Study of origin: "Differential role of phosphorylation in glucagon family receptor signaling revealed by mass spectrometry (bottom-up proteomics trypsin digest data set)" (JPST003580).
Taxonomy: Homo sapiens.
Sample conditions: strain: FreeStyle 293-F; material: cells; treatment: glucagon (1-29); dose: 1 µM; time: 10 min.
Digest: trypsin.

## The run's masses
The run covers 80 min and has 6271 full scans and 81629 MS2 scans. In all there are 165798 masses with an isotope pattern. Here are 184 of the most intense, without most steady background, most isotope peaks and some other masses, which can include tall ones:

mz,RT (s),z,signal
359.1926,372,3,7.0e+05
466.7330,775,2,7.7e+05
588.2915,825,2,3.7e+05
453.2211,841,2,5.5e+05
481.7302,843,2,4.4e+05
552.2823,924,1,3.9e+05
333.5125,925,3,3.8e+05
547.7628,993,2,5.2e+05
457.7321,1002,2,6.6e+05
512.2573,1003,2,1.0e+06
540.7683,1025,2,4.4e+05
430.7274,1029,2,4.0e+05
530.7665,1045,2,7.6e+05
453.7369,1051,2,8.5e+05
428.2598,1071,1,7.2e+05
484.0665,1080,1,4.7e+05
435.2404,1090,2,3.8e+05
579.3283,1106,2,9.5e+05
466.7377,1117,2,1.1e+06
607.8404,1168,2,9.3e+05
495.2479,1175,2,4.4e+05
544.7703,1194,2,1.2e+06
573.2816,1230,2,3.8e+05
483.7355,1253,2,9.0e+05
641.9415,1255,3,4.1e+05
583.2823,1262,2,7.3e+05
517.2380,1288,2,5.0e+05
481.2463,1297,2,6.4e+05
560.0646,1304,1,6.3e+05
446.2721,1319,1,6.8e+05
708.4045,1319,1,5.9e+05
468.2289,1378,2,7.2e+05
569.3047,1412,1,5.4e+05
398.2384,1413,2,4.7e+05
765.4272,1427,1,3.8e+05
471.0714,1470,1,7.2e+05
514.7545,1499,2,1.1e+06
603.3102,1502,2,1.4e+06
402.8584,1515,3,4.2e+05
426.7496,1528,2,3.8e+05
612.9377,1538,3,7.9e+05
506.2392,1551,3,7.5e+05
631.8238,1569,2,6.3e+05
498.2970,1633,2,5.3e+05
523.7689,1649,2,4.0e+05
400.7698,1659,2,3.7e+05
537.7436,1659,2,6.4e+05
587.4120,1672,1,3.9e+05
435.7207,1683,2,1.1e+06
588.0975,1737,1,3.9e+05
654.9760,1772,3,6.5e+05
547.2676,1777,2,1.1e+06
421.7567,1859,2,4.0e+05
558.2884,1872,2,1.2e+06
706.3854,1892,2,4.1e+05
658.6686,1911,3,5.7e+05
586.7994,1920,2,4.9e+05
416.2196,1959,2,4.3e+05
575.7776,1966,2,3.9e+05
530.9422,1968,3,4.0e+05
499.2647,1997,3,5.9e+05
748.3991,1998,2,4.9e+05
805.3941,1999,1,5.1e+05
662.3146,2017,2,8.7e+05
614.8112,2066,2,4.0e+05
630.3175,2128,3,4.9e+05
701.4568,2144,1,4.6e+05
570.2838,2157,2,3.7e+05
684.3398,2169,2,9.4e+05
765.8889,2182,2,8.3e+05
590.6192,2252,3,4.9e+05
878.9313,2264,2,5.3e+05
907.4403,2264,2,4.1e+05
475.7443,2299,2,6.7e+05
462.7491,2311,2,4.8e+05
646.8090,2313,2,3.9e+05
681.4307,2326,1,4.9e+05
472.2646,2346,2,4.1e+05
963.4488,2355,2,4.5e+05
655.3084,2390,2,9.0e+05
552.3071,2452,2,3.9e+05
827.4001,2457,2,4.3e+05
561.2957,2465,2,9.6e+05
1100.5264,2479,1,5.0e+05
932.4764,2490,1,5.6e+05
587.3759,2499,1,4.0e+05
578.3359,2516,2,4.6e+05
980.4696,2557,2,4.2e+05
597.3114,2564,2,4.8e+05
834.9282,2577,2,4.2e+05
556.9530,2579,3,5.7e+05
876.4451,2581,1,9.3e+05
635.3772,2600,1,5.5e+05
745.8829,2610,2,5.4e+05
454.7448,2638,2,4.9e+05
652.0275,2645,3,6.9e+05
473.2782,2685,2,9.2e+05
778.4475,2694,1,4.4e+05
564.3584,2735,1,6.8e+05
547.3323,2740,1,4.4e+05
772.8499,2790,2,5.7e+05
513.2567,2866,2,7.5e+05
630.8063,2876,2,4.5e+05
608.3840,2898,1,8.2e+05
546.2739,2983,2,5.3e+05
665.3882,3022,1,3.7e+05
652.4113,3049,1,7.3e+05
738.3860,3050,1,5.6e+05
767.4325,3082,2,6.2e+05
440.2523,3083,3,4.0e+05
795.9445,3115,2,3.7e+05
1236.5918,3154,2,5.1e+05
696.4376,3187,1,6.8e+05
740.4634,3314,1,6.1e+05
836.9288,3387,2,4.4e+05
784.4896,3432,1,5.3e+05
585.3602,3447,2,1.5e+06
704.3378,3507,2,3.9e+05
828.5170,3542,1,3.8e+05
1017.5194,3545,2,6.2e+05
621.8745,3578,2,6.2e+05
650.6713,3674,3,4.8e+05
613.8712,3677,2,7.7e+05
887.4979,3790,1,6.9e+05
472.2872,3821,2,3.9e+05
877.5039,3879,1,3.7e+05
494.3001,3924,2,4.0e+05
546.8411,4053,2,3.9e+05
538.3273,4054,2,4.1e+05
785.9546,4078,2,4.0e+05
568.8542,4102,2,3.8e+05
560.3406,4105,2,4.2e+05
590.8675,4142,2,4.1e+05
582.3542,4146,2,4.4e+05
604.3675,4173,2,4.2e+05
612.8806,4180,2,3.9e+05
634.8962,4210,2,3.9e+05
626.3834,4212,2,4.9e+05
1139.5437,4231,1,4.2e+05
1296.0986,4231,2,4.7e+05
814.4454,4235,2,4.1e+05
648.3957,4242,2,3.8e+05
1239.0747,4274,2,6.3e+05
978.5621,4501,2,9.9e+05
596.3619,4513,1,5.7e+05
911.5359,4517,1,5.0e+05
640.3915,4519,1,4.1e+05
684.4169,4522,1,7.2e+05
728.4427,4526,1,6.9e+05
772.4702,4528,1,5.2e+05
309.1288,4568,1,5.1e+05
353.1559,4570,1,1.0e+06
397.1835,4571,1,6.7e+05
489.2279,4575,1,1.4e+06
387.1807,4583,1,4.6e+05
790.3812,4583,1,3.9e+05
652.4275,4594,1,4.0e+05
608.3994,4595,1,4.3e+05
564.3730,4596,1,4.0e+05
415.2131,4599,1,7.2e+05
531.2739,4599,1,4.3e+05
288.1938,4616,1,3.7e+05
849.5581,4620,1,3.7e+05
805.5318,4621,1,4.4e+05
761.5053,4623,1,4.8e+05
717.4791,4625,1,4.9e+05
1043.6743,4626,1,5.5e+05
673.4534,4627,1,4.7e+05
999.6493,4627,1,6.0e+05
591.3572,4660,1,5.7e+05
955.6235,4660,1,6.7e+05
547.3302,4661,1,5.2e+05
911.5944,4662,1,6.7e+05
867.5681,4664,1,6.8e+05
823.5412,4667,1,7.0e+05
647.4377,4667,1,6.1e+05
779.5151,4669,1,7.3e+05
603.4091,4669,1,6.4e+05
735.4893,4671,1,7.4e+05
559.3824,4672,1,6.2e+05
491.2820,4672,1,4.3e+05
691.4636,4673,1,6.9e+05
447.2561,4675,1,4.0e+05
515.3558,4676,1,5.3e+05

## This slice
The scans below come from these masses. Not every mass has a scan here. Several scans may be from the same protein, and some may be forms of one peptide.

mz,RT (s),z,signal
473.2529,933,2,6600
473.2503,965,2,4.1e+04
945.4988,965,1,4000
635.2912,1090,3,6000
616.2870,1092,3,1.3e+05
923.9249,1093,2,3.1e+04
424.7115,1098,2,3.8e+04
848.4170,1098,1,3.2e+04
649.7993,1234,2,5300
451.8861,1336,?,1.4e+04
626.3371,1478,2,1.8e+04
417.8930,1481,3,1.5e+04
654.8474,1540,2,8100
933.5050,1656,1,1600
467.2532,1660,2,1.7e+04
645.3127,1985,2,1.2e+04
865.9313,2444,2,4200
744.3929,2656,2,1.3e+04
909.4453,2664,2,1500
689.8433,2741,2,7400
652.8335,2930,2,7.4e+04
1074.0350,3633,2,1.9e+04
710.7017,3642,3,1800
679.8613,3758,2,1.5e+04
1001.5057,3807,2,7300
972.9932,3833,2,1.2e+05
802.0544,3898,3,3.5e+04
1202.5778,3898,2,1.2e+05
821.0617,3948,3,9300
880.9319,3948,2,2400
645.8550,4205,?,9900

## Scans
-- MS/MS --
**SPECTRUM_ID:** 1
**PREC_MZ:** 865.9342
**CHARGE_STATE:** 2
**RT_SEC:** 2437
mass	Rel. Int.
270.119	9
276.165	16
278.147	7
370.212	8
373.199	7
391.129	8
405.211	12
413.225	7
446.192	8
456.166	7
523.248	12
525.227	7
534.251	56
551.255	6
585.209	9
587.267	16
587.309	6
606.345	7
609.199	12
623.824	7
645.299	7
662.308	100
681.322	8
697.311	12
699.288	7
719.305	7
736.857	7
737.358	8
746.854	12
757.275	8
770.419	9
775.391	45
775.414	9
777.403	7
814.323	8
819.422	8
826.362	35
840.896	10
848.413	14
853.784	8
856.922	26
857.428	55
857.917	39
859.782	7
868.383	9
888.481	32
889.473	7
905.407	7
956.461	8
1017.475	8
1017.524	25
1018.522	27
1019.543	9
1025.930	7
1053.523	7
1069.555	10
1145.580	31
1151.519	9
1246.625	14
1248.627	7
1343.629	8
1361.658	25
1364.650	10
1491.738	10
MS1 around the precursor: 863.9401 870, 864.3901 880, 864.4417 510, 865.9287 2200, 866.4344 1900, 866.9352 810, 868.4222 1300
Peak assignments: 276.17 = y2; 405.21 = y3; 534.25 = y4; 662.31 = y5; 775.39 = y6; 888.48 = y7; 1017.52 = y8; 1145.58 = y9; 1246.63 = y10; 623.82 = y10^2+; 1361.66 = y11; 681.32 = y11^2+; 370.21 = b3; 956.46 = b8; 1069.56 = b9; 1343.63 = y11-H2O; 736.86 = y12-NH3^2+; 697.31 = b6-NH3; 826.36 = b7-NH3; 856.92 = prec-H2O^2+; 857.43 = prec-NH3^2+; 737.36 = y12-NH3^2+ M+1; 1018.52 = y8 M+1
Top hit: QLQDTQELLQEETR
Conf.: near certain
Protein: Myosin-10 (MYH10, P35580) (or a close relative)

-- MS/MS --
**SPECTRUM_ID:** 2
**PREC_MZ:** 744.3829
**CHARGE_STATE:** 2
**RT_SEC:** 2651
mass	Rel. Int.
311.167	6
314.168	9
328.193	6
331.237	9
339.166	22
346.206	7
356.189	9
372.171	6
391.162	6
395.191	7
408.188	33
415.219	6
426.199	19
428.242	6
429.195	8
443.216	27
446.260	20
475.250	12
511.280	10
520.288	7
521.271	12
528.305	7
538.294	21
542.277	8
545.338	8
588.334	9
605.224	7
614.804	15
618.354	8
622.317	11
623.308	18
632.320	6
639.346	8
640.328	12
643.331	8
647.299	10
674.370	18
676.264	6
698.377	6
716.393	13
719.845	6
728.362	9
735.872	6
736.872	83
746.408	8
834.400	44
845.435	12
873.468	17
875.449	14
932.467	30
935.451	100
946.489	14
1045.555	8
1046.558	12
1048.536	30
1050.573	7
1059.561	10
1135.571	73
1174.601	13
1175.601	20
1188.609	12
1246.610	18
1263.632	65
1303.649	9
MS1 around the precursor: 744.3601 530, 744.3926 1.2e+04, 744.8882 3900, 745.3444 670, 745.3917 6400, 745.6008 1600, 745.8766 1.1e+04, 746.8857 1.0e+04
Peak assignments: 346.21 = y3; 475.25 = y4; 588.33 = y5; 716.39 = y6; 845.44 = y7; 932.47 = y8; 1045.56 = y9; 1174.60 = y10; 1303.65 = y11; 314.17 = b3; 443.22 = b4; 643.33 = b6; 698.38 = y6-H2O; 538.29 = b5-H2O; 415.22 = a4; 735.87 = prec-NH3^2+
Top hit: ALEELSEQLEQAK
Conf.: near certain
Protein: Myosin-10 (MYH10, P35580)

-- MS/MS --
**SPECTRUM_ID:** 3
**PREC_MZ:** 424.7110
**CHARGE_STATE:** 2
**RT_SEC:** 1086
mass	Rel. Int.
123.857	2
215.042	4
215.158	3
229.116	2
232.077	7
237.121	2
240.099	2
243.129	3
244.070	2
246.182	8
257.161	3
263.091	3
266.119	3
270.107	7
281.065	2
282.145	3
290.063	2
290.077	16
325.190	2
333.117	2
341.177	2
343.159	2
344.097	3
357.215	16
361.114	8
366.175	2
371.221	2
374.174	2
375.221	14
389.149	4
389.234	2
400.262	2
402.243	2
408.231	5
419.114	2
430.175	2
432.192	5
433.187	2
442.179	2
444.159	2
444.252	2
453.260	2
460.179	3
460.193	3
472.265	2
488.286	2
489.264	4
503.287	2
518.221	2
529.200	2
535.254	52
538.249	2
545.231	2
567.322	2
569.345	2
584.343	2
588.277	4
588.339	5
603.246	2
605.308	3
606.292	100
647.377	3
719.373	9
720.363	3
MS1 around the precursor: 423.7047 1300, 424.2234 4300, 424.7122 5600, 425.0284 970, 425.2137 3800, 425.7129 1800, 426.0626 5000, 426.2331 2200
Peak assignments: 246.18 = y2; 375.22 = y3; 535.25 = y4; 606.29 = y5; 719.37 = y6; 243.13 = b2; 603.25 = b5; 357.22 = y3-H2O; 518.22 = y4-NH3; 588.28 = y5-H2O; 229.12 = int. EV; 232.08 = int. AC(+57.02); 389.15 = int. C(+57.02)EV
Top hit: ELAC(+57.02)EVK
Conf.: near certain
Protein: Myosin-10 (MYH10, P35580)

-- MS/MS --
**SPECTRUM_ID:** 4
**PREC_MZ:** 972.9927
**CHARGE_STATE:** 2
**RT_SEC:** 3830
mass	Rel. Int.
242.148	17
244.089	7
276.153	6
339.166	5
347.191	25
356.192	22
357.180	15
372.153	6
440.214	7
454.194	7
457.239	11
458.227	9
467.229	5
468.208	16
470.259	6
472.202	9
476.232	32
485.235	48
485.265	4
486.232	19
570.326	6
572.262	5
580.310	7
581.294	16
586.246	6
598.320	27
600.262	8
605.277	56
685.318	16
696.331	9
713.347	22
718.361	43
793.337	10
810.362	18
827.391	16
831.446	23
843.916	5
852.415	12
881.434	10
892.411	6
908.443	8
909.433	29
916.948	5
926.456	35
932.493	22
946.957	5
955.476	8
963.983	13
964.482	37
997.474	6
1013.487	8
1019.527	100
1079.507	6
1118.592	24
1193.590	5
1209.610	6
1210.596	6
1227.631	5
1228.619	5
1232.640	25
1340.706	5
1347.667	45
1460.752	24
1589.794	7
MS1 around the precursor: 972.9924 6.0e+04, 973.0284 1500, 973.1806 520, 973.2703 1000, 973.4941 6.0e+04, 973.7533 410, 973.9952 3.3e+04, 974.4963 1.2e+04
Peak assignments: 276.15 = y2; 347.19 = y3; 476.23 = y4; 605.28 = y5; 718.36 = y6; 831.45 = y7; 932.49 = y8; 1019.53 = y9; 1118.59 = y10; 1232.64 = y11; 1347.67 = y12; 1460.75 = y13; 1589.79 = y14; 852.42 = y15^2+; 242.15 = b2; 356.19 = b3; 485.24 = b4; 598.32 = b5; 713.35 = b6; 827.39 = b7; 926.46 = b8; 1013.49 = b9; 1227.63 = b11; 1340.71 = b12; 458.23 = y4-H2O; 843.92 = y15-NH3^2+; 339.17 = b3-NH3; 467.23 = b4-H2O; 468.21 = b4-NH3; 580.31 = b5-H2O; 581.29 = b5-NH3; 696.33 = b6-NH3; 810.36 = b7-NH3; 908.44 = b8-H2O; 909.43 = b8-NH3; 1209.61 = b11-H2O; 1210.60 = b11-NH3; 457.24 = a4; 570.33 = a5; 963.98 = prec-H2O^2+; 964.48 = prec-NH3^2+; 357.18 = int. NEL; 372.15 = int. QNE; 472.20 = int. NELD
Top hit: LQNELDNVSTLLEEAEK
Conf.: very likely
Protein: Myosin-10 (MYH10, P35580)

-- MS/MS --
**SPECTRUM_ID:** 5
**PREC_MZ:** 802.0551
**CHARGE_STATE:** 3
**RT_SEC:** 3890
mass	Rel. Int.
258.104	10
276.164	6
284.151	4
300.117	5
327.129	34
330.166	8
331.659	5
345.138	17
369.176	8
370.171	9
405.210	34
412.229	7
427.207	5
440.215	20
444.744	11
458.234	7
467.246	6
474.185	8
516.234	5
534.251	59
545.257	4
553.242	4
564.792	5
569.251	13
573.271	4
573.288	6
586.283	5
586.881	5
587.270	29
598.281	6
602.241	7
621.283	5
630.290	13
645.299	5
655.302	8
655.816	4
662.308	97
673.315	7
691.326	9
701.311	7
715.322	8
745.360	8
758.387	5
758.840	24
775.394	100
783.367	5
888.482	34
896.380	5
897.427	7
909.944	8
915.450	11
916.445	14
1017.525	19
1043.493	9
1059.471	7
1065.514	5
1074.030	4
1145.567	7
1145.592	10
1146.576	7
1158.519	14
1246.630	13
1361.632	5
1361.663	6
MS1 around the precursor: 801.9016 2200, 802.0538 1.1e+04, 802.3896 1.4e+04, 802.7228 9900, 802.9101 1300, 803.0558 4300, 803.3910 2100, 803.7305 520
Compared with scan 1, this peptide measures about 673.29 Da heavier. Shared peaks include scan 1's y4, y5, y6, y7, y8, y9, y10 and y11. Moved by the same mass: that scan's b3 to 1043.49 (b10 here).
Peak assignments: 276.16 = y2; 405.21 = y3; 534.25 = y4; 662.31 = y5; 331.66 = y5^2+; 775.39 = y6; 888.48 = y7; 444.74 = y7^2+; 1017.53 = y8; 1145.59 = y9; 573.29 = y9^2+; 1246.63 = y10; 1361.66 = y11; 745.36 = y12^2+; 1074.03 = y18^2+; 258.10 = b3; 345.14 = b4; 587.27 = b6; 915.45 = b9; 1043.49 = b10; 1158.52 = b11; 516.23 = y4-H2O; 1065.51 = y18-NH3^2+; 327.13 = b4-H2O; 440.22 = b5-H2O; 569.25 = b6-H2O; 897.43 = b9-H2O; 330.17 = int. SLE; 474.19 = int. DTQE
Top hit: DAASLESQLQDTQELLQEETR
Conf.: near certain
Protein: Myosin-10 (MYH10, P35580)

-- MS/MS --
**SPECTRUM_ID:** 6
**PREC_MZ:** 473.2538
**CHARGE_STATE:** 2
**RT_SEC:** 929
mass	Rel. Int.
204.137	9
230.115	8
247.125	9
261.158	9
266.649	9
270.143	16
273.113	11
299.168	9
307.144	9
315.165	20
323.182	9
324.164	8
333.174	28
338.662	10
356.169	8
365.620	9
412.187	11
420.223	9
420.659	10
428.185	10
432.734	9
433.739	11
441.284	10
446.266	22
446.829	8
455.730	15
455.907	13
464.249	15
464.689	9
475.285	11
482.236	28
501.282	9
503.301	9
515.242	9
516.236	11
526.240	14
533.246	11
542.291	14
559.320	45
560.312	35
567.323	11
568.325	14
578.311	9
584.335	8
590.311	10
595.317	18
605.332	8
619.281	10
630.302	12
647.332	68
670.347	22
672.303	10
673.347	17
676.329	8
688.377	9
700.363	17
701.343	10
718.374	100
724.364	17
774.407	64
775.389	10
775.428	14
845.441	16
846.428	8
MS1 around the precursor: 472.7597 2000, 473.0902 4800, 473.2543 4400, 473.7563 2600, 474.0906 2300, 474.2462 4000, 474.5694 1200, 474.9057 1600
Peak assignments: 333.17 = y2; 446.27 = y3; 560.31 = y4; 647.33 = y5; 718.37 = y6; 299.17 = b3; 315.17 = y2-H2O; 542.29 = y4-H2O; 630.30 = y5-NH3; 700.36 = y6-H2O; 701.34 = y6-NH3; 482.24 = b5-H2O; 595.32 = b6-H2O; 464.25 = prec-H2O^2+
Top hit: QVASNLE(+57.02)K
Conf.: likely
Not ruled out: QVASNLEK(+57.02) (long shot)
Protein: Myosin-10 (MYH10, P35580), if the peptide is right

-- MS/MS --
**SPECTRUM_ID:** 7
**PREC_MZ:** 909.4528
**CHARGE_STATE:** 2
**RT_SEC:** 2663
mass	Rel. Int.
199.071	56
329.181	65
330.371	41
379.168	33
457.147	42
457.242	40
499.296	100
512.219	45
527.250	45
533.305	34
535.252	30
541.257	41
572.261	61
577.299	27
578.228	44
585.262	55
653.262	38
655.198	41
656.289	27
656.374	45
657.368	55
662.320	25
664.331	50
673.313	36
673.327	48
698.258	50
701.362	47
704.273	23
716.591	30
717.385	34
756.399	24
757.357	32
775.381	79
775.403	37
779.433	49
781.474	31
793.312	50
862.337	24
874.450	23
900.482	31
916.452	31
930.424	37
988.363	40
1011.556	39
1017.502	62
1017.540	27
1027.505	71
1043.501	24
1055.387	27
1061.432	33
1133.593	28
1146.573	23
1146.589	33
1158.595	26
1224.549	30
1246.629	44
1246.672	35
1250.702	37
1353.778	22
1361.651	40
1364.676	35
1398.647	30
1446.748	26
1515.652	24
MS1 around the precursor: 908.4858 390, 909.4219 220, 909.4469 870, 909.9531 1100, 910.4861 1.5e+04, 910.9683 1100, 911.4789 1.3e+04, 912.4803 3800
Relative to scan 1, this peptide measures about 87.04 Da heavier. The peaks in common include scan 1's y5, y6, y8, y10 and y11. Shifted by that mass: that scan's b3 to 457.24 (b4 here), b8 to 1043.50 (b9 here).
Peak assignments: 662.32 = y5; 775.40 = y6; 1017.50 = y8; 1246.63 = y10; 1361.65 = y11; 329.18 = b3; 457.24 = b4; 572.26 = b5; 673.31 = b6; 930.42 = b8; 1043.50 = b9; 199.07 = b2-NH3; 656.29 = b6-NH3
Top hit: SQLQDTQELLQEETR
Conf.: near certain
Protein: Myosin-10 (MYH10, P35580) (or a close relative)

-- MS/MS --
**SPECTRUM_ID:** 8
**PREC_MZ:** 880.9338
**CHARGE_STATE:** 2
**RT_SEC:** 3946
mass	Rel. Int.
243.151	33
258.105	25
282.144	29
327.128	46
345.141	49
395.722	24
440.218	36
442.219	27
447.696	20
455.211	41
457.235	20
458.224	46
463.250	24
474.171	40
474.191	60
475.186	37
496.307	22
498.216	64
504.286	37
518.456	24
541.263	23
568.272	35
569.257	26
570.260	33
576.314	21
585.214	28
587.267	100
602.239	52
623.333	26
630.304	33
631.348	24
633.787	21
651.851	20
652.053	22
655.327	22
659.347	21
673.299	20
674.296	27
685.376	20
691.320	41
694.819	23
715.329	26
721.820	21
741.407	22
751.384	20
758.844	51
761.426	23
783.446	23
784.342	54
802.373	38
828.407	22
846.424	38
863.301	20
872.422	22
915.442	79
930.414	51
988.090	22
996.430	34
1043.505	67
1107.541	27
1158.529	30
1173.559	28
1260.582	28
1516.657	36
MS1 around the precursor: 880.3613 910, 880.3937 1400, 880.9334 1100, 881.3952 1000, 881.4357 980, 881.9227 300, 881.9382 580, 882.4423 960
Relative to scan 5, this peptide measures about 643.29 Da lighter. Recurring here: that scan's b3, b4, b6, b9, b10 and b11.
Peak assignments: 846.42 = y7; 258.11 = b3; 345.14 = b4; 458.22 = b5; 587.27 = b6; 674.30 = b7; 802.37 = b8; 915.44 = b9; 1043.51 = b10; 1158.53 = b11; 1516.66 = b14; 828.41 = y7-H2O; 327.13 = b4-H2O; 440.22 = b5-H2O; 569.26 = b6-H2O; 784.34 = b8-H2O; 872.42 = prec-NH3^2+
Top hit: DAASLESQLQDTQELL
Conf.: near certain
Protein: Myosin-10 (MYH10, P35580)

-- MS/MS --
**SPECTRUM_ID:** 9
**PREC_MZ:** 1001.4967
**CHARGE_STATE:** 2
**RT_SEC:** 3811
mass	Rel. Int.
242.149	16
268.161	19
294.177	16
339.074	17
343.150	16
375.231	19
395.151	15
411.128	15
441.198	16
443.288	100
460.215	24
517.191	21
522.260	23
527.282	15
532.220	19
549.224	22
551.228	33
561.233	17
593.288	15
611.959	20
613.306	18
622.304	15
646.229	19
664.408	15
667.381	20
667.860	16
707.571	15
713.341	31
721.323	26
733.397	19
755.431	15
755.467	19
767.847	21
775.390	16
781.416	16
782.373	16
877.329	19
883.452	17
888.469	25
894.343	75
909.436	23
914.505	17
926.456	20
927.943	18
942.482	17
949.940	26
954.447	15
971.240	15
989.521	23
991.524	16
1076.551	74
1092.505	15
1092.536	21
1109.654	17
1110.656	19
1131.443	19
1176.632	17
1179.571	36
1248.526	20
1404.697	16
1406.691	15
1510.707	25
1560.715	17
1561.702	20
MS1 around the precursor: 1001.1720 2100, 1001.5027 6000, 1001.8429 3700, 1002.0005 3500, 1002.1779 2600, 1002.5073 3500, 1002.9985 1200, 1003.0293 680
Peak assignments: 775.39 = y6; 888.47 = y7; 989.52 = y8; 1076.55 = y9; 1404.70 = y12; 242.15 = b2; 713.34 = b6; 926.46 = b8; 909.44 = b8-NH3
Top hit: LQNELDNVSTLLEEAE(+57.02)K
Conf.: long shot
Not ruled out: LQNELDNVSTLLEE(+57.02)AEK (long shot); LQNELDNVSTLLE(+57.02)EAEK (long shot)
Protein: Myosin-10 (MYH10, P35580), if the peptide is right

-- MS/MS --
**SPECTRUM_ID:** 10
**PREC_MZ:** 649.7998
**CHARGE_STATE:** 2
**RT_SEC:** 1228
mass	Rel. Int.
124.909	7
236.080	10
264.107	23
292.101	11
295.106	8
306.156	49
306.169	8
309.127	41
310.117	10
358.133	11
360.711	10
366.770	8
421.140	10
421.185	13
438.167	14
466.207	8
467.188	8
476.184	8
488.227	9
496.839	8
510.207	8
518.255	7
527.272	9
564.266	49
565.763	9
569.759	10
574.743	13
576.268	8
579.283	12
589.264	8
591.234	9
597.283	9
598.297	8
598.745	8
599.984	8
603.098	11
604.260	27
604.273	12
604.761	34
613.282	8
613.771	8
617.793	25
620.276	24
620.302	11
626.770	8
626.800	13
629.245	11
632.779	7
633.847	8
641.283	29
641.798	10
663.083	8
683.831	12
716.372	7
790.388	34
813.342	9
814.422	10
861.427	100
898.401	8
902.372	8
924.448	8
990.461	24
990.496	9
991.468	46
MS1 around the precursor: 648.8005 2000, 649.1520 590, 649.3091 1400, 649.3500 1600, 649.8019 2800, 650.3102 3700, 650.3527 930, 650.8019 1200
Peak assignments: 306.16 = y2; 421.19 = y3; 790.39 = y6; 861.43 = y7; 990.46 = y8; 564.27 = y9^2+; 309.13 = b2; 438.17 = b3; 292.10 = b2-NH3; 421.14 = b3-NH3; 488.23 = b8-H2O^2+; 641.28 = prec-NH3^2+
Top hit: (+57.02)-NHEAQIQDMR
Conf.: likely
Not ruled out: NH(+57.02)EAQIQDMR (long shot)
Protein: Myosin-10 (MYH10, P35580)

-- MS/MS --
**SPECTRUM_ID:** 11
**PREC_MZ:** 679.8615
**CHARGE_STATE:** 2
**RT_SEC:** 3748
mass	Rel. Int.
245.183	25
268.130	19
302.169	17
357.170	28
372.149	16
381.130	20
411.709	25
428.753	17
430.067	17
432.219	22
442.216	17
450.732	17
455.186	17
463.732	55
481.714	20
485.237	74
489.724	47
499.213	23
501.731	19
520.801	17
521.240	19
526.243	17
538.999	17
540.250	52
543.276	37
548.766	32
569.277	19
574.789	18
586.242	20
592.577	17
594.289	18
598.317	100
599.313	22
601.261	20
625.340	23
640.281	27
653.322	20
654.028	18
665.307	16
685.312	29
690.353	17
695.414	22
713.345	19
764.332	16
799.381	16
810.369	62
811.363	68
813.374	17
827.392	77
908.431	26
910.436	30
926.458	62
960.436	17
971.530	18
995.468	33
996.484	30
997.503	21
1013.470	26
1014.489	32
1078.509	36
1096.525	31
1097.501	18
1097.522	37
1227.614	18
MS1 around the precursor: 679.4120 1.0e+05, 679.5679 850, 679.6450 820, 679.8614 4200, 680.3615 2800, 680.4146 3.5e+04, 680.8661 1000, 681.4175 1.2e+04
Compared with scan 4, the neutral mass is about 586.26 Da lighter. Recurring here: that scan's b4, b5, b6, b7, b8, b9 and b11. Shifted by that mass: that scan's y7 to 245.18 (y2 here).
Peak assignments: 245.18 = y2; 485.24 = b4; 598.32 = b5; 713.35 = b6; 827.39 = b7; 926.46 = b8; 1013.47 = b9; 1227.61 = b11; 810.37 = b7-NH3; 908.43 = b8-H2O; 995.47 = b9-H2O; 1096.53 = b10-H2O; 1097.50 = b10-NH3; 302.17 = int. STL; 372.15 = int. QNE; 1097.52 = b10-H2O M+1
Top hit: LQNELDNVSTLL
Conf.: near certain
Protein: Myosin-10 (MYH10, P35580)

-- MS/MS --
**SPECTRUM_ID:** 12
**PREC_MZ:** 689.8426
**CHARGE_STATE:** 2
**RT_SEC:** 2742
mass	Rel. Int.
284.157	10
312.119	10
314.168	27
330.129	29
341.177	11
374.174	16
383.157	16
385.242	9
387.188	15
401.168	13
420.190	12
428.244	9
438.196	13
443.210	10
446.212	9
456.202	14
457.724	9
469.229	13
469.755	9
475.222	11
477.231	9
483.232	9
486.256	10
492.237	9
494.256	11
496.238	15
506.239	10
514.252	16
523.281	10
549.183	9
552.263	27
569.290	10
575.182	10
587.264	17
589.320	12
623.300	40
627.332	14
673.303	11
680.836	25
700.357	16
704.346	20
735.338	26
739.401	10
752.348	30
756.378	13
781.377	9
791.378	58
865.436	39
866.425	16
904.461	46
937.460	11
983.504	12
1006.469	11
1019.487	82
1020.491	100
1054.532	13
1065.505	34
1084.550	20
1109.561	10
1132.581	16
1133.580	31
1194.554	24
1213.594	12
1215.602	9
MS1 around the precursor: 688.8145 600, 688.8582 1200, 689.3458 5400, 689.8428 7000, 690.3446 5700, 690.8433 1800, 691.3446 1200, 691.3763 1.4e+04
Peak assignments: 552.26 = y4; 623.30 = y5; 752.35 = y6; 865.44 = y7; 1065.51 = y9; 1194.55 = y10; 314.17 = b3; 443.21 = b4; 514.25 = b5; 627.33 = b6; 756.38 = b7; 1084.55 = b10; 1213.59 = b11; 496.24 = b5-H2O; 486.26 = a5; 680.84 = prec-H2O^2+; 312.12 = int. EEA-H2O; 330.13 = int. EEA; 387.19 = int. KEE
Top hit: ALEEALEAKEEF
Conf.: near certain
Protein: Myosin-10 (MYH10, P35580)

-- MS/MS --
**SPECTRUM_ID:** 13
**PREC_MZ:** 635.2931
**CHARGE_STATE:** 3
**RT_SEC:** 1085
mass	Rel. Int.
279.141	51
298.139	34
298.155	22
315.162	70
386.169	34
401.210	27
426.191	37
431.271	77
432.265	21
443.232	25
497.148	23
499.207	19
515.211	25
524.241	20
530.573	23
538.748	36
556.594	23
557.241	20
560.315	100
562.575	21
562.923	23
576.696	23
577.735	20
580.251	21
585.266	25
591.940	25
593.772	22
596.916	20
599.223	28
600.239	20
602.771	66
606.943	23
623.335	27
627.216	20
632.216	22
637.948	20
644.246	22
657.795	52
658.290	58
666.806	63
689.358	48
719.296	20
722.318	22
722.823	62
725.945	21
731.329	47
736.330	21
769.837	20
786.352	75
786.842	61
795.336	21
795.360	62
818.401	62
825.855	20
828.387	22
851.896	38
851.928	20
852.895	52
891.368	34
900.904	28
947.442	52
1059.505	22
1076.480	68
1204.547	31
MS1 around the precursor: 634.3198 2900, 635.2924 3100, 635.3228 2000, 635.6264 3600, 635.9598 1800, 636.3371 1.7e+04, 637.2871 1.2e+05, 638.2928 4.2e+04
Peak assignments: 560.32 = y4; 689.36 = y5; 818.40 = y6; 947.44 = y7; 1076.48 = y8; 538.75 = y8^2+; 1204.55 = y9; 602.77 = y9^2+; 666.81 = y10^2+; 731.33 = y11^2+; 795.36 = y12^2+; 530.57 = y12^3+; 851.90 = y13^2+; 315.16 = b3; 443.23 = b4; 828.39 = b7; 593.77 = y9-H2O^2+; 657.80 = y10-H2O^2+; 658.29 = y10-NH3^2+; 722.32 = y11-H2O^2+; 722.82 = y11-NH3^2+; 786.35 = y12-H2O^2+; 786.84 = y12-NH3^2+; 298.14 = b3-NH3; 386.17 = int. QEQ; 515.21 = int. EQQE
Top hit: NSLQEQQEEEEE(+57.02)ARK
Conf.: toss-up
Not ruled out: NSLQEQQEEEEEARK(+57.02) (long shot)
Protein: Myosin-10 (MYH10, P35580), if the peptide is right

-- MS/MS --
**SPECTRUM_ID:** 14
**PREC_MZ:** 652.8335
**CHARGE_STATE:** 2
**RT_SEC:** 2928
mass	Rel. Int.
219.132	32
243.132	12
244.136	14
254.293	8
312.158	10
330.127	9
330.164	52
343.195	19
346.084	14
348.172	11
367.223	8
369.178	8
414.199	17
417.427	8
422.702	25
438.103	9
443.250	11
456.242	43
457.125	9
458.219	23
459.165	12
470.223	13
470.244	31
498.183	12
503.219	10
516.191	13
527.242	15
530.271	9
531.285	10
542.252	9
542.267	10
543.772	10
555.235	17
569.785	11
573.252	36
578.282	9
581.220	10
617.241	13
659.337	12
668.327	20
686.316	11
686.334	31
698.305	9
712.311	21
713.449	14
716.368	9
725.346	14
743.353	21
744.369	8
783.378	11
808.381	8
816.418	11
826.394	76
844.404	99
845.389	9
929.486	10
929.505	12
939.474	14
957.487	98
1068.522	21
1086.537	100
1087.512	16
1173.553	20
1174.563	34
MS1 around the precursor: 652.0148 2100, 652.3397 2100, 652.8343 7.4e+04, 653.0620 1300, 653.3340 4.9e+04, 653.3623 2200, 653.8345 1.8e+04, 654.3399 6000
Peak assignments: 219.13 = y2; 348.17 = y3; 343.20 = b3; 458.22 = b4; 573.25 = b5; 686.33 = b6; 743.35 = b7; 844.40 = b8; 422.70 = b8^2+; 957.49 = b9; 1086.54 = b10; 543.77 = b10^2+; 1173.55 = b11; 330.16 = y3-H2O; 443.25 = y4-H2O; 555.24 = b5-H2O; 668.33 = b6-H2O; 725.35 = b7-H2O; 826.39 = b8-H2O; 414.20 = b8-NH3^2+; 939.47 = b9-H2O; 470.24 = b9-H2O^2+; 1068.52 = b10-H2O; 578.28 = b11-H2O^2+; 929.49 = a9; 243.13 = int. IE; 330.13 = int. VDD; 346.08 = int. DDD
Top hit: KVDDDLGTIESL
Conf.: near certain
Protein: Myosin-10 (MYH10, P35580)

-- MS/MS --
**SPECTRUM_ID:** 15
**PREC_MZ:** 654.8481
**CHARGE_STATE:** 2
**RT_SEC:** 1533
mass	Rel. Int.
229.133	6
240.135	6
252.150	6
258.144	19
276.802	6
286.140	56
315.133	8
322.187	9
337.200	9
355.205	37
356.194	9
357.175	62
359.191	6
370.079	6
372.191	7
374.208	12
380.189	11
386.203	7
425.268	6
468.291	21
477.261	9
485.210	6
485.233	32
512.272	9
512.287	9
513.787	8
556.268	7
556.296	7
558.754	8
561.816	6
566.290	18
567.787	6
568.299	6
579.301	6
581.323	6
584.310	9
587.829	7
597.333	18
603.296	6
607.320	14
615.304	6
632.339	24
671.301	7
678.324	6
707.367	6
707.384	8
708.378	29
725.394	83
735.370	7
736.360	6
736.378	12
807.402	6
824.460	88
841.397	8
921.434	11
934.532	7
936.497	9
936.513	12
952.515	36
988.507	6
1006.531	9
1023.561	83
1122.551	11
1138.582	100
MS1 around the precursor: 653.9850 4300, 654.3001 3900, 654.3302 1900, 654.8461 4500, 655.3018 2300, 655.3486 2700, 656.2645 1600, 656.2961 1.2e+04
Peak assignments: 355.21 = y3; 468.29 = y4; 597.33 = y5; 725.39 = y6; 824.46 = y7; 952.52 = y8; 1023.56 = y9; 512.29 = y9^2+; 1138.58 = y10; 286.14 = b2; 357.18 = b3; 485.23 = b4; 584.31 = b5; 841.40 = b7; 707.38 = y6-H2O; 708.38 = y6-NH3; 1006.53 = y9-NH3; 566.29 = b5-H2O; 258.14 = a2; 322.19 = int. LHA; 356.19 = int. QVQ; 380.19 = int. ELH
Top hit: (+57.02)-LDAQVQELHAK
Conf.: very likely
Protein: Myosin-10 (MYH10, P35580)

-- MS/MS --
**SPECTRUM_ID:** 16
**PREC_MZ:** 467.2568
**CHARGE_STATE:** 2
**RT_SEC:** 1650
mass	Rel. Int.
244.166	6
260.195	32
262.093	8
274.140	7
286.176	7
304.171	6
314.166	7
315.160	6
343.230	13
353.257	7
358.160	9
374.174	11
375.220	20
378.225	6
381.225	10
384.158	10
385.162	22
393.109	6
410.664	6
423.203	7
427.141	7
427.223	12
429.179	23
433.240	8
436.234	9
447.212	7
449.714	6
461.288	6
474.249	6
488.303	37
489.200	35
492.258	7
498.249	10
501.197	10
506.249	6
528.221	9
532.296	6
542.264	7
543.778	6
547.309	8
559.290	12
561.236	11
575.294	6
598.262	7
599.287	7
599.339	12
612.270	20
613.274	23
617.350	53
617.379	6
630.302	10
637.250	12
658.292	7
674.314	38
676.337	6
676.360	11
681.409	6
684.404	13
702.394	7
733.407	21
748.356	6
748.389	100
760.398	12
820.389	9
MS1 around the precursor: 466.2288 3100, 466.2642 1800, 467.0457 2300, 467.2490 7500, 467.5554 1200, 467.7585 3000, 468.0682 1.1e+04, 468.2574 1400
Peak assignments: 260.20 = y2; 375.22 = y3; 488.30 = y4; 617.35 = y5; 748.39 = y6; 559.29 = b4; 674.31 = b5; 599.34 = y5-H2O; 429.18 = b3-NH3; 542.26 = b4-NH3; 358.16 = int. EID; 374.17 = int. MEI; 489.20 = int. MEID
Top hit: (+57.02)-KMEIDLK
Conf.: very likely
Protein: Myosin-10 (MYH10, P35580)

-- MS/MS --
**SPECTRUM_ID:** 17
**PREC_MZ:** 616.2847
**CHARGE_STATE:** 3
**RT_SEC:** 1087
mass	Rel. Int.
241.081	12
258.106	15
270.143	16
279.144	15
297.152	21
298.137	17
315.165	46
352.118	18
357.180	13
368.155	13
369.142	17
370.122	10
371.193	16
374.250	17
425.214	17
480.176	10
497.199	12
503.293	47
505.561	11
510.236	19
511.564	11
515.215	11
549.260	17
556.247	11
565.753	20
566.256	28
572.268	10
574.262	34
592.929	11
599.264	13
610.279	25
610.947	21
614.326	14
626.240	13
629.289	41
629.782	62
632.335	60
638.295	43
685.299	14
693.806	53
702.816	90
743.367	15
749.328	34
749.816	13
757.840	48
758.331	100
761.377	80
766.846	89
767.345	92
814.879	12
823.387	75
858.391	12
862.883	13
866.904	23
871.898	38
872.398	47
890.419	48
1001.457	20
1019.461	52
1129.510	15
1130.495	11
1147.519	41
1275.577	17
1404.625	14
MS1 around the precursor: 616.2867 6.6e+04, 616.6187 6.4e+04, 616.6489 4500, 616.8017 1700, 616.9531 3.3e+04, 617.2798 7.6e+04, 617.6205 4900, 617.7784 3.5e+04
Peak assignments: 374.25 = y3; 503.29 = y4; 632.34 = y5; 761.38 = y6; 890.42 = y7; 1019.46 = y8; 510.24 = y8^2+; 1147.52 = y9; 574.26 = y9^2+; 1275.58 = y10; 638.30 = y10^2+; 1404.63 = y11; 702.82 = y11^2+; 766.85 = y12^2+; 511.56 = y12^3+; 823.39 = y13^2+; 549.26 = y13^3+; 866.90 = y14^2+; 315.17 = b3; 572.27 = b5; 614.33 = y5-H2O; 743.37 = y6-H2O; 872.40 = y7-H2O; 1001.46 = y8-H2O; 1129.51 = y9-H2O; 1130.50 = y9-NH3; 565.75 = y9-NH3^2+; 629.29 = y10-H2O^2+; 629.78 = y10-NH3^2+; 693.81 = y11-H2O^2+; 757.84 = y12-H2O^2+; 758.33 = y12-NH3^2+; 814.88 = y13-NH3^2+; 858.39 = y14-NH3^2+; 297.15 = b3-H2O; 298.14 = b3-NH3; 425.21 = b4-H2O; 610.28 = prec-H2O^3+; 258.11 = int. QE; 371.19 = int. LQE; 767.35 = y12^2+ M+1
Top hit: NSLQEQQEEEEEARK
Conf.: near certain
Protein: Myosin-10 (MYH10, P35580)

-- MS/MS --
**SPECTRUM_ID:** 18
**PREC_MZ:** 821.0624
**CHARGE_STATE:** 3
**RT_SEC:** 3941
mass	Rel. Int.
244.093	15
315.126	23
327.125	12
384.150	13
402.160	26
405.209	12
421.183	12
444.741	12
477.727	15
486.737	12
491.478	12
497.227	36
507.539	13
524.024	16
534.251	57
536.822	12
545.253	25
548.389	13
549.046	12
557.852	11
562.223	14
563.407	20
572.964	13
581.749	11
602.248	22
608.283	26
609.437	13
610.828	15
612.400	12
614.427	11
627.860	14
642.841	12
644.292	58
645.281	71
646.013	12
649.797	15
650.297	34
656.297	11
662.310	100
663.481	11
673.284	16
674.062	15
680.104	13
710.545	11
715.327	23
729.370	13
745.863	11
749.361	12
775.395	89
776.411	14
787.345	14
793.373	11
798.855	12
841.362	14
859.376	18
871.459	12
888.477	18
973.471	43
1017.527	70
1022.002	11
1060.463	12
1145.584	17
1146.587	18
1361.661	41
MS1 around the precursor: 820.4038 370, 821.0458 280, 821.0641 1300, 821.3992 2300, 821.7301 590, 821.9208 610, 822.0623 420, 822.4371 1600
Compared with scan 5, the neutral mass is about 57.02 Da heavier. Shared peaks include that scan's y4, y5, y6, y7, y7^2+, y8, y9 and y11. Moved by the same mass: scan 5's b3 to 315.13, b4 to 402.16, b6 to 644.29.
Peak assignments: 405.21 = y3; 534.25 = y4; 662.31 = y5; 775.40 = y6; 888.48 = y7; 444.74 = y7^2+; 1017.53 = y8; 1145.58 = y9; 1361.66 = y11; 244.09 = b2; 315.13 = b3; 402.16 = b4; 644.29 = b6; 859.38 = b8; 645.28 = y5-NH3; 871.46 = y7-NH3; 1022.00 = y17-NH3^2+; 384.15 = b4-H2O; 497.23 = b5-H2O; 841.36 = b8-H2O; 1146.59 = y9 M+1
Top hit: (+57.02)-DAASLESQLQDTQELLQEETR
Conf.: likely
Protein: Myosin-10 (MYH10, P35580), if the peptide is right

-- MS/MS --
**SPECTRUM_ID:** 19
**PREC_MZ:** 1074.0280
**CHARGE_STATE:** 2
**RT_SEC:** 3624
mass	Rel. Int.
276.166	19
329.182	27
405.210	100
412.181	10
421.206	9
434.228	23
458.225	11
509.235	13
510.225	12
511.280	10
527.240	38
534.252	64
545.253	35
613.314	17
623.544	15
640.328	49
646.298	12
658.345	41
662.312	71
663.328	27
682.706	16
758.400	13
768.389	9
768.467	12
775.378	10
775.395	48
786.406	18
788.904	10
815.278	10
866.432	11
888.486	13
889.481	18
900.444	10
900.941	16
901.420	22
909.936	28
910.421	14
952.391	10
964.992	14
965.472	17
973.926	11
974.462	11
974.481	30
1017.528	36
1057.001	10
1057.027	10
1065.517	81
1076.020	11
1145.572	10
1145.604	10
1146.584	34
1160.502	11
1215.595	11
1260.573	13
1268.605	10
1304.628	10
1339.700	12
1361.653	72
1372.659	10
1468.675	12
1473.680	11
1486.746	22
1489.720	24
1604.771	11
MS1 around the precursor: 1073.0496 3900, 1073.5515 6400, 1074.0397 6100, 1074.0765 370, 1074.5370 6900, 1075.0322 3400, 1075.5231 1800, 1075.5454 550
Relative to scan 5, the neutral mass is about 257.10 Da lighter. Recurring here: that scan's y3, y4, y5, y6, y7, y8, y9 and y11. Moved by the same mass: scan 5's b9 to 658.35 (b6 here), b10 to 786.41 (b7 here), b11 to 901.42 (b8 here).
Peak assignments: 276.17 = y2; 405.21 = y3; 534.25 = y4; 662.31 = y5; 775.40 = y6; 888.49 = y7; 1017.53 = y8; 1145.57 = y9; 1361.65 = y11; 1489.72 = y12; 545.25 = b5; 658.35 = b6; 786.41 = b7; 901.42 = b8; 1372.66 = b12; 900.44 = y15-H2O^2+; 900.94 = y15-NH3^2+; 965.47 = y16-NH3^2+; 527.24 = b5-H2O; 640.33 = b6-H2O; 768.39 = b7-H2O; 758.40 = a7; 1065.52 = prec-NH3^2+; 329.18 = int. SQL; 458.23 = int. LESQ
Top hit: SLESQLQDTQELLQEETR
Conf.: near certain
Protein: Myosin-10 (MYH10, P35580)

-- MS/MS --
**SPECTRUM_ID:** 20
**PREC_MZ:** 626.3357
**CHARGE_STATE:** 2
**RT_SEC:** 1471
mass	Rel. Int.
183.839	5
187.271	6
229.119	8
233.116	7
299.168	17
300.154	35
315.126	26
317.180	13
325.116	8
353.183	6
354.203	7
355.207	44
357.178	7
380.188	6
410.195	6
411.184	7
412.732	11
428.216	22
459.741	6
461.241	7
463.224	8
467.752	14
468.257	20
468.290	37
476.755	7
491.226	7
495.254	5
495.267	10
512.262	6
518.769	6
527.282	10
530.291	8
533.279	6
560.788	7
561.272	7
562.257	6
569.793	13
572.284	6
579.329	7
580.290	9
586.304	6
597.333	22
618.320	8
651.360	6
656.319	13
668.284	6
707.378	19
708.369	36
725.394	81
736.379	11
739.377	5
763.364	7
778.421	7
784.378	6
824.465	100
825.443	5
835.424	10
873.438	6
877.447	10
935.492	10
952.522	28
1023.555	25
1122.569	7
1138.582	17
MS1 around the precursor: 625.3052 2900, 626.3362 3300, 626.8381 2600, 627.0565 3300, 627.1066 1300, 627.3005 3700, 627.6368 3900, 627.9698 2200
Compared with scan 15, this peptide measures about 57.02 Da lighter. Recurring here: that scan's y3, y4, y5, y6, y7, y8, y9 and y10. Shifted by that mass: scan 15's b2 to 229.12, b3 to 300.15, b4 to 428.22, b5 to 527.28, b7 to 784.38.
Peak assignments: 355.21 = y3; 468.29 = y4; 597.33 = y5; 299.17 = y5^2+; 725.39 = y6; 824.47 = y7; 412.73 = y7^2+; 952.52 = y8; 476.76 = y8^2+; 1023.56 = y9; 1138.58 = y10; 569.79 = y10^2+; 229.12 = b2; 300.15 = b3; 428.22 = b4; 527.28 = b5; 784.38 = b7; 579.33 = y5-H2O; 707.38 = y6-H2O; 708.37 = y6-NH3; 935.49 = y8-NH3; 467.75 = y8-H2O^2+; 468.26 = y8-NH3^2+; 560.79 = y10-H2O^2+; 561.27 = y10-NH3^2+; 411.18 = b4-NH3; 315.13 = int. DAQ; 380.19 = int. ELH
Top hit: LDAQVQELHAK
Conf.: near certain
Protein: Myosin-10 (MYH10, P35580)

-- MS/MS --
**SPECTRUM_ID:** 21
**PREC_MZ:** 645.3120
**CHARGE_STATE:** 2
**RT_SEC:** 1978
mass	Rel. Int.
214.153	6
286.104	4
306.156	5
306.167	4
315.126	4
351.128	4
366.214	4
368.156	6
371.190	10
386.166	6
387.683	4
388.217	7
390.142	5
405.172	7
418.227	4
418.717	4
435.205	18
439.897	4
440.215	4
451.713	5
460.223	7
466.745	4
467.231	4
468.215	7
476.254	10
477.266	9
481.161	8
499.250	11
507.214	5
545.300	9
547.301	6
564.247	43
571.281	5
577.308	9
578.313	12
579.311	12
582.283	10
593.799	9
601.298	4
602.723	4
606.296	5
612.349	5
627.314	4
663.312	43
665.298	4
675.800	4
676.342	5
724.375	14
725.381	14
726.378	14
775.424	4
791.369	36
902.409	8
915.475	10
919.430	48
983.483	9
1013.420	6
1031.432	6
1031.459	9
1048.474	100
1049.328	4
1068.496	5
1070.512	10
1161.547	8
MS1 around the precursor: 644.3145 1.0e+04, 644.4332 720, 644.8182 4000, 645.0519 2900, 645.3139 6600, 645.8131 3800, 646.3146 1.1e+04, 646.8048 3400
Peak assignments: 306.16 = y2; 435.21 = y3; 564.25 = y4; 663.31 = y5; 791.37 = y6; 919.43 = y7; 460.22 = y7^2+; 1048.47 = y8; 1161.55 = y9; 371.19 = b3; 499.25 = b4; 627.31 = b5; 726.38 = b6; 387.68 = y6-NH3^2+; 902.41 = y7-NH3; 451.71 = y7-NH3^2+; 1031.46 = y8-NH3; 214.15 = a2; 368.16 = int. EQQ-H2O; 386.17 = int. EQQ
Top hit: (+57.02)-ALEQQVEEMR
Conf.: very likely
Protein: Myosin-10 (MYH10, P35580)

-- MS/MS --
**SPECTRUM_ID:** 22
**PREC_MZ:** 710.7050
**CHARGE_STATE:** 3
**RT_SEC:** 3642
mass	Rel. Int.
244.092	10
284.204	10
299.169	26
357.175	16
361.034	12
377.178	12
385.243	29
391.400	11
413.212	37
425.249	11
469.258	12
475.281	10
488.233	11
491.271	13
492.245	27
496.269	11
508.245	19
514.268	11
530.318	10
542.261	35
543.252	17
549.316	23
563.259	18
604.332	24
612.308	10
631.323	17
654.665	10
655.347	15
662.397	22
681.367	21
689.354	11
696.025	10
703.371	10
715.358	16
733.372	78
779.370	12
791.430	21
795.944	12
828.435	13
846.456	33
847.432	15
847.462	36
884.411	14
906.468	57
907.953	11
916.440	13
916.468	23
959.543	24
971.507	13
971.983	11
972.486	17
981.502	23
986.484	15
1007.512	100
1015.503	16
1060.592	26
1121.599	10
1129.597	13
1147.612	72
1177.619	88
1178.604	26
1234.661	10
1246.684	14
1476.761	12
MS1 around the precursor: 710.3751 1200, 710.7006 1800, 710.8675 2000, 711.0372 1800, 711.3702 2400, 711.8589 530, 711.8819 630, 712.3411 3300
Peak assignments: 475.28 = y4; 604.33 = y5; 733.37 = y6; 846.46 = y7; 959.54 = y8; 1060.59 = y9; 1147.61 = y10; 1246.68 = y11; 916.47 = y16^2+; 299.17 = b2; 413.21 = b3; 542.26 = b4; 655.35 = b5; 884.41 = b7; 715.36 = y6-H2O; 828.44 = y7-H2O; 1129.60 = y10-H2O; 907.95 = y16-NH3^2+; 971.51 = y17-H2O^2+; 971.98 = y17-NH3^2+; 357.18 = int. NEL; 847.46 = y7 M+1; 972.49 = y17-NH3^2+ M+1
Top hit: (+57.02)-LQNELDNVSTLLEEAEKK
Conf.: likely
Protein: Myosin-10 (MYH10, P35580), if the peptide is right

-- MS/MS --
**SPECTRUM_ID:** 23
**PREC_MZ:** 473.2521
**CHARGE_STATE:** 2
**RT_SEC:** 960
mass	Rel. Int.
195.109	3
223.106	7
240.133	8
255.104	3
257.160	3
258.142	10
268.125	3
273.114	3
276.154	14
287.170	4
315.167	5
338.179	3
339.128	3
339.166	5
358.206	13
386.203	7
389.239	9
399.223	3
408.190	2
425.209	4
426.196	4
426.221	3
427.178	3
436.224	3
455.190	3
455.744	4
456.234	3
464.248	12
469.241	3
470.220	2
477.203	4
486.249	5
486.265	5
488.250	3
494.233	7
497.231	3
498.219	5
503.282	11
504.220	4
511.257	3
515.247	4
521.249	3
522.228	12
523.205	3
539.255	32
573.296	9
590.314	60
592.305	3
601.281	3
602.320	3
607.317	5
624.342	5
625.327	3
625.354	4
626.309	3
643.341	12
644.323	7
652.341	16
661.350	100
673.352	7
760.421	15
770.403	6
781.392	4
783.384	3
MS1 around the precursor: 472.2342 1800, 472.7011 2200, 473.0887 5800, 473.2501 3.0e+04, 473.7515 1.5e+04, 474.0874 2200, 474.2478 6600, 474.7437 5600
Peak assignments: 276.15 = y2; 389.24 = y3; 503.28 = y4; 590.31 = y5; 661.35 = y6; 760.42 = y7; 258.14 = y2-H2O; 643.34 = y6-H2O; 644.32 = y6-NH3; 338.18 = b3-H2O; 339.17 = b3-NH3; 425.21 = b4-H2O; 426.20 = b4-NH3; 539.26 = b5-H2O; 652.34 = b6-H2O; 257.16 = a2; 464.25 = prec-H2O^2+; 315.17 = int. SNL; 386.20 = int. ASNL
Top hit: (+57.02)-QVASNLEK
Conf.: very likely
Protein: Myosin-10 (MYH10, P35580)

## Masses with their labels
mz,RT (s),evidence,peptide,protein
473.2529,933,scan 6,QVASNLE(+57.02)K (uncertain),"MYH10, if the peptide is right"
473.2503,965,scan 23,(+57.02)-QVASNLEK,MYH10
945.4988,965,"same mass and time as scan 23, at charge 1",(+57.02)-QVASNLEK,MYH10
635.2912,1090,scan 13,NSLQEQQEEEEE(+57.02)ARK (only a guess),"MYH10, if the peptide is right"
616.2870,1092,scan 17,NSLQEQQEEEEEARK,MYH10
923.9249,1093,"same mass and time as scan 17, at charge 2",NSLQEQQEEEEEARK,MYH10
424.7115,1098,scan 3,ELAC(+57.02)EVK,MYH10
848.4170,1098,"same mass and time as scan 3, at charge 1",ELAC(+57.02)EVK,MYH10
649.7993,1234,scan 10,(+57.02)-NHEAQIQDMR (site uncertain),MYH10
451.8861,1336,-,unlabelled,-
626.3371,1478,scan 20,LDAQVQELHAK,MYH10
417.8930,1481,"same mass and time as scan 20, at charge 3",LDAQVQELHAK,MYH10
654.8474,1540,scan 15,(+57.02)-LDAQVQELHAK,MYH10
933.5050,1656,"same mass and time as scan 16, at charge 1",(+57.02)-KMEIDLK,MYH10
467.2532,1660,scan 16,(+57.02)-KMEIDLK,MYH10
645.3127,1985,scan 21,(+57.02)-ALEQQVEEMR,MYH10
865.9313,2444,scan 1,QLQDTQELLQEETR,MYH10 (or a close relative)
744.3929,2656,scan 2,ALEELSEQLEQAK,MYH10
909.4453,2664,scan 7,SQLQDTQELLQEETR,MYH10 (or a close relative)
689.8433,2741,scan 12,ALEEALEAKEEF,MYH10
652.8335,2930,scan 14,KVDDDLGTIESL,MYH10
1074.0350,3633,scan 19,SLESQLQDTQELLQEETR,MYH10
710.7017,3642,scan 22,(+57.02)-LQNELDNVSTLLEEAEKK (uncertain),"MYH10, if the peptide is right"
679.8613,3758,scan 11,LQNELDNVSTLL,MYH10
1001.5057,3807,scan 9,LQNELDNVSTLLEEAE(+57.02)K (only a guess),"MYH10, if the peptide is right"
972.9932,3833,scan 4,LQNELDNVSTLLEEAEK,MYH10
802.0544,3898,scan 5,DAASLESQLQDTQELLQEETR,MYH10
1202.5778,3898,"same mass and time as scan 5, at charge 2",DAASLESQLQDTQELLQEETR,MYH10
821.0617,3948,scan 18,(+57.02)-DAASLESQLQDTQELLQEETR (uncertain),"MYH10, if the peptide is right"
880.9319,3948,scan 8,DAASLESQLQDTQELL,MYH10
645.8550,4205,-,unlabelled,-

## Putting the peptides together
- Scans 1, 2, 3, 4, 5, 7, 8, 10, 11, 12, 14, 15, 16, 17, 19, 20, 21 and 23: 17 peptides of Myosin-10 (MYH10, P35580). These scans cover residues 1189-1198, 1204-1216, 1235-1241, 1257-1267, 1285-1301, 1309-1329, 1346-1360, 1379-1390, 1441-1448, 1491-1502, 1536-1545 and 1621-1627 of its 1976 residues. 2 of the peptides could also come from a close relative. Scans 6, 9, 13, 18 and 22 may belong here too.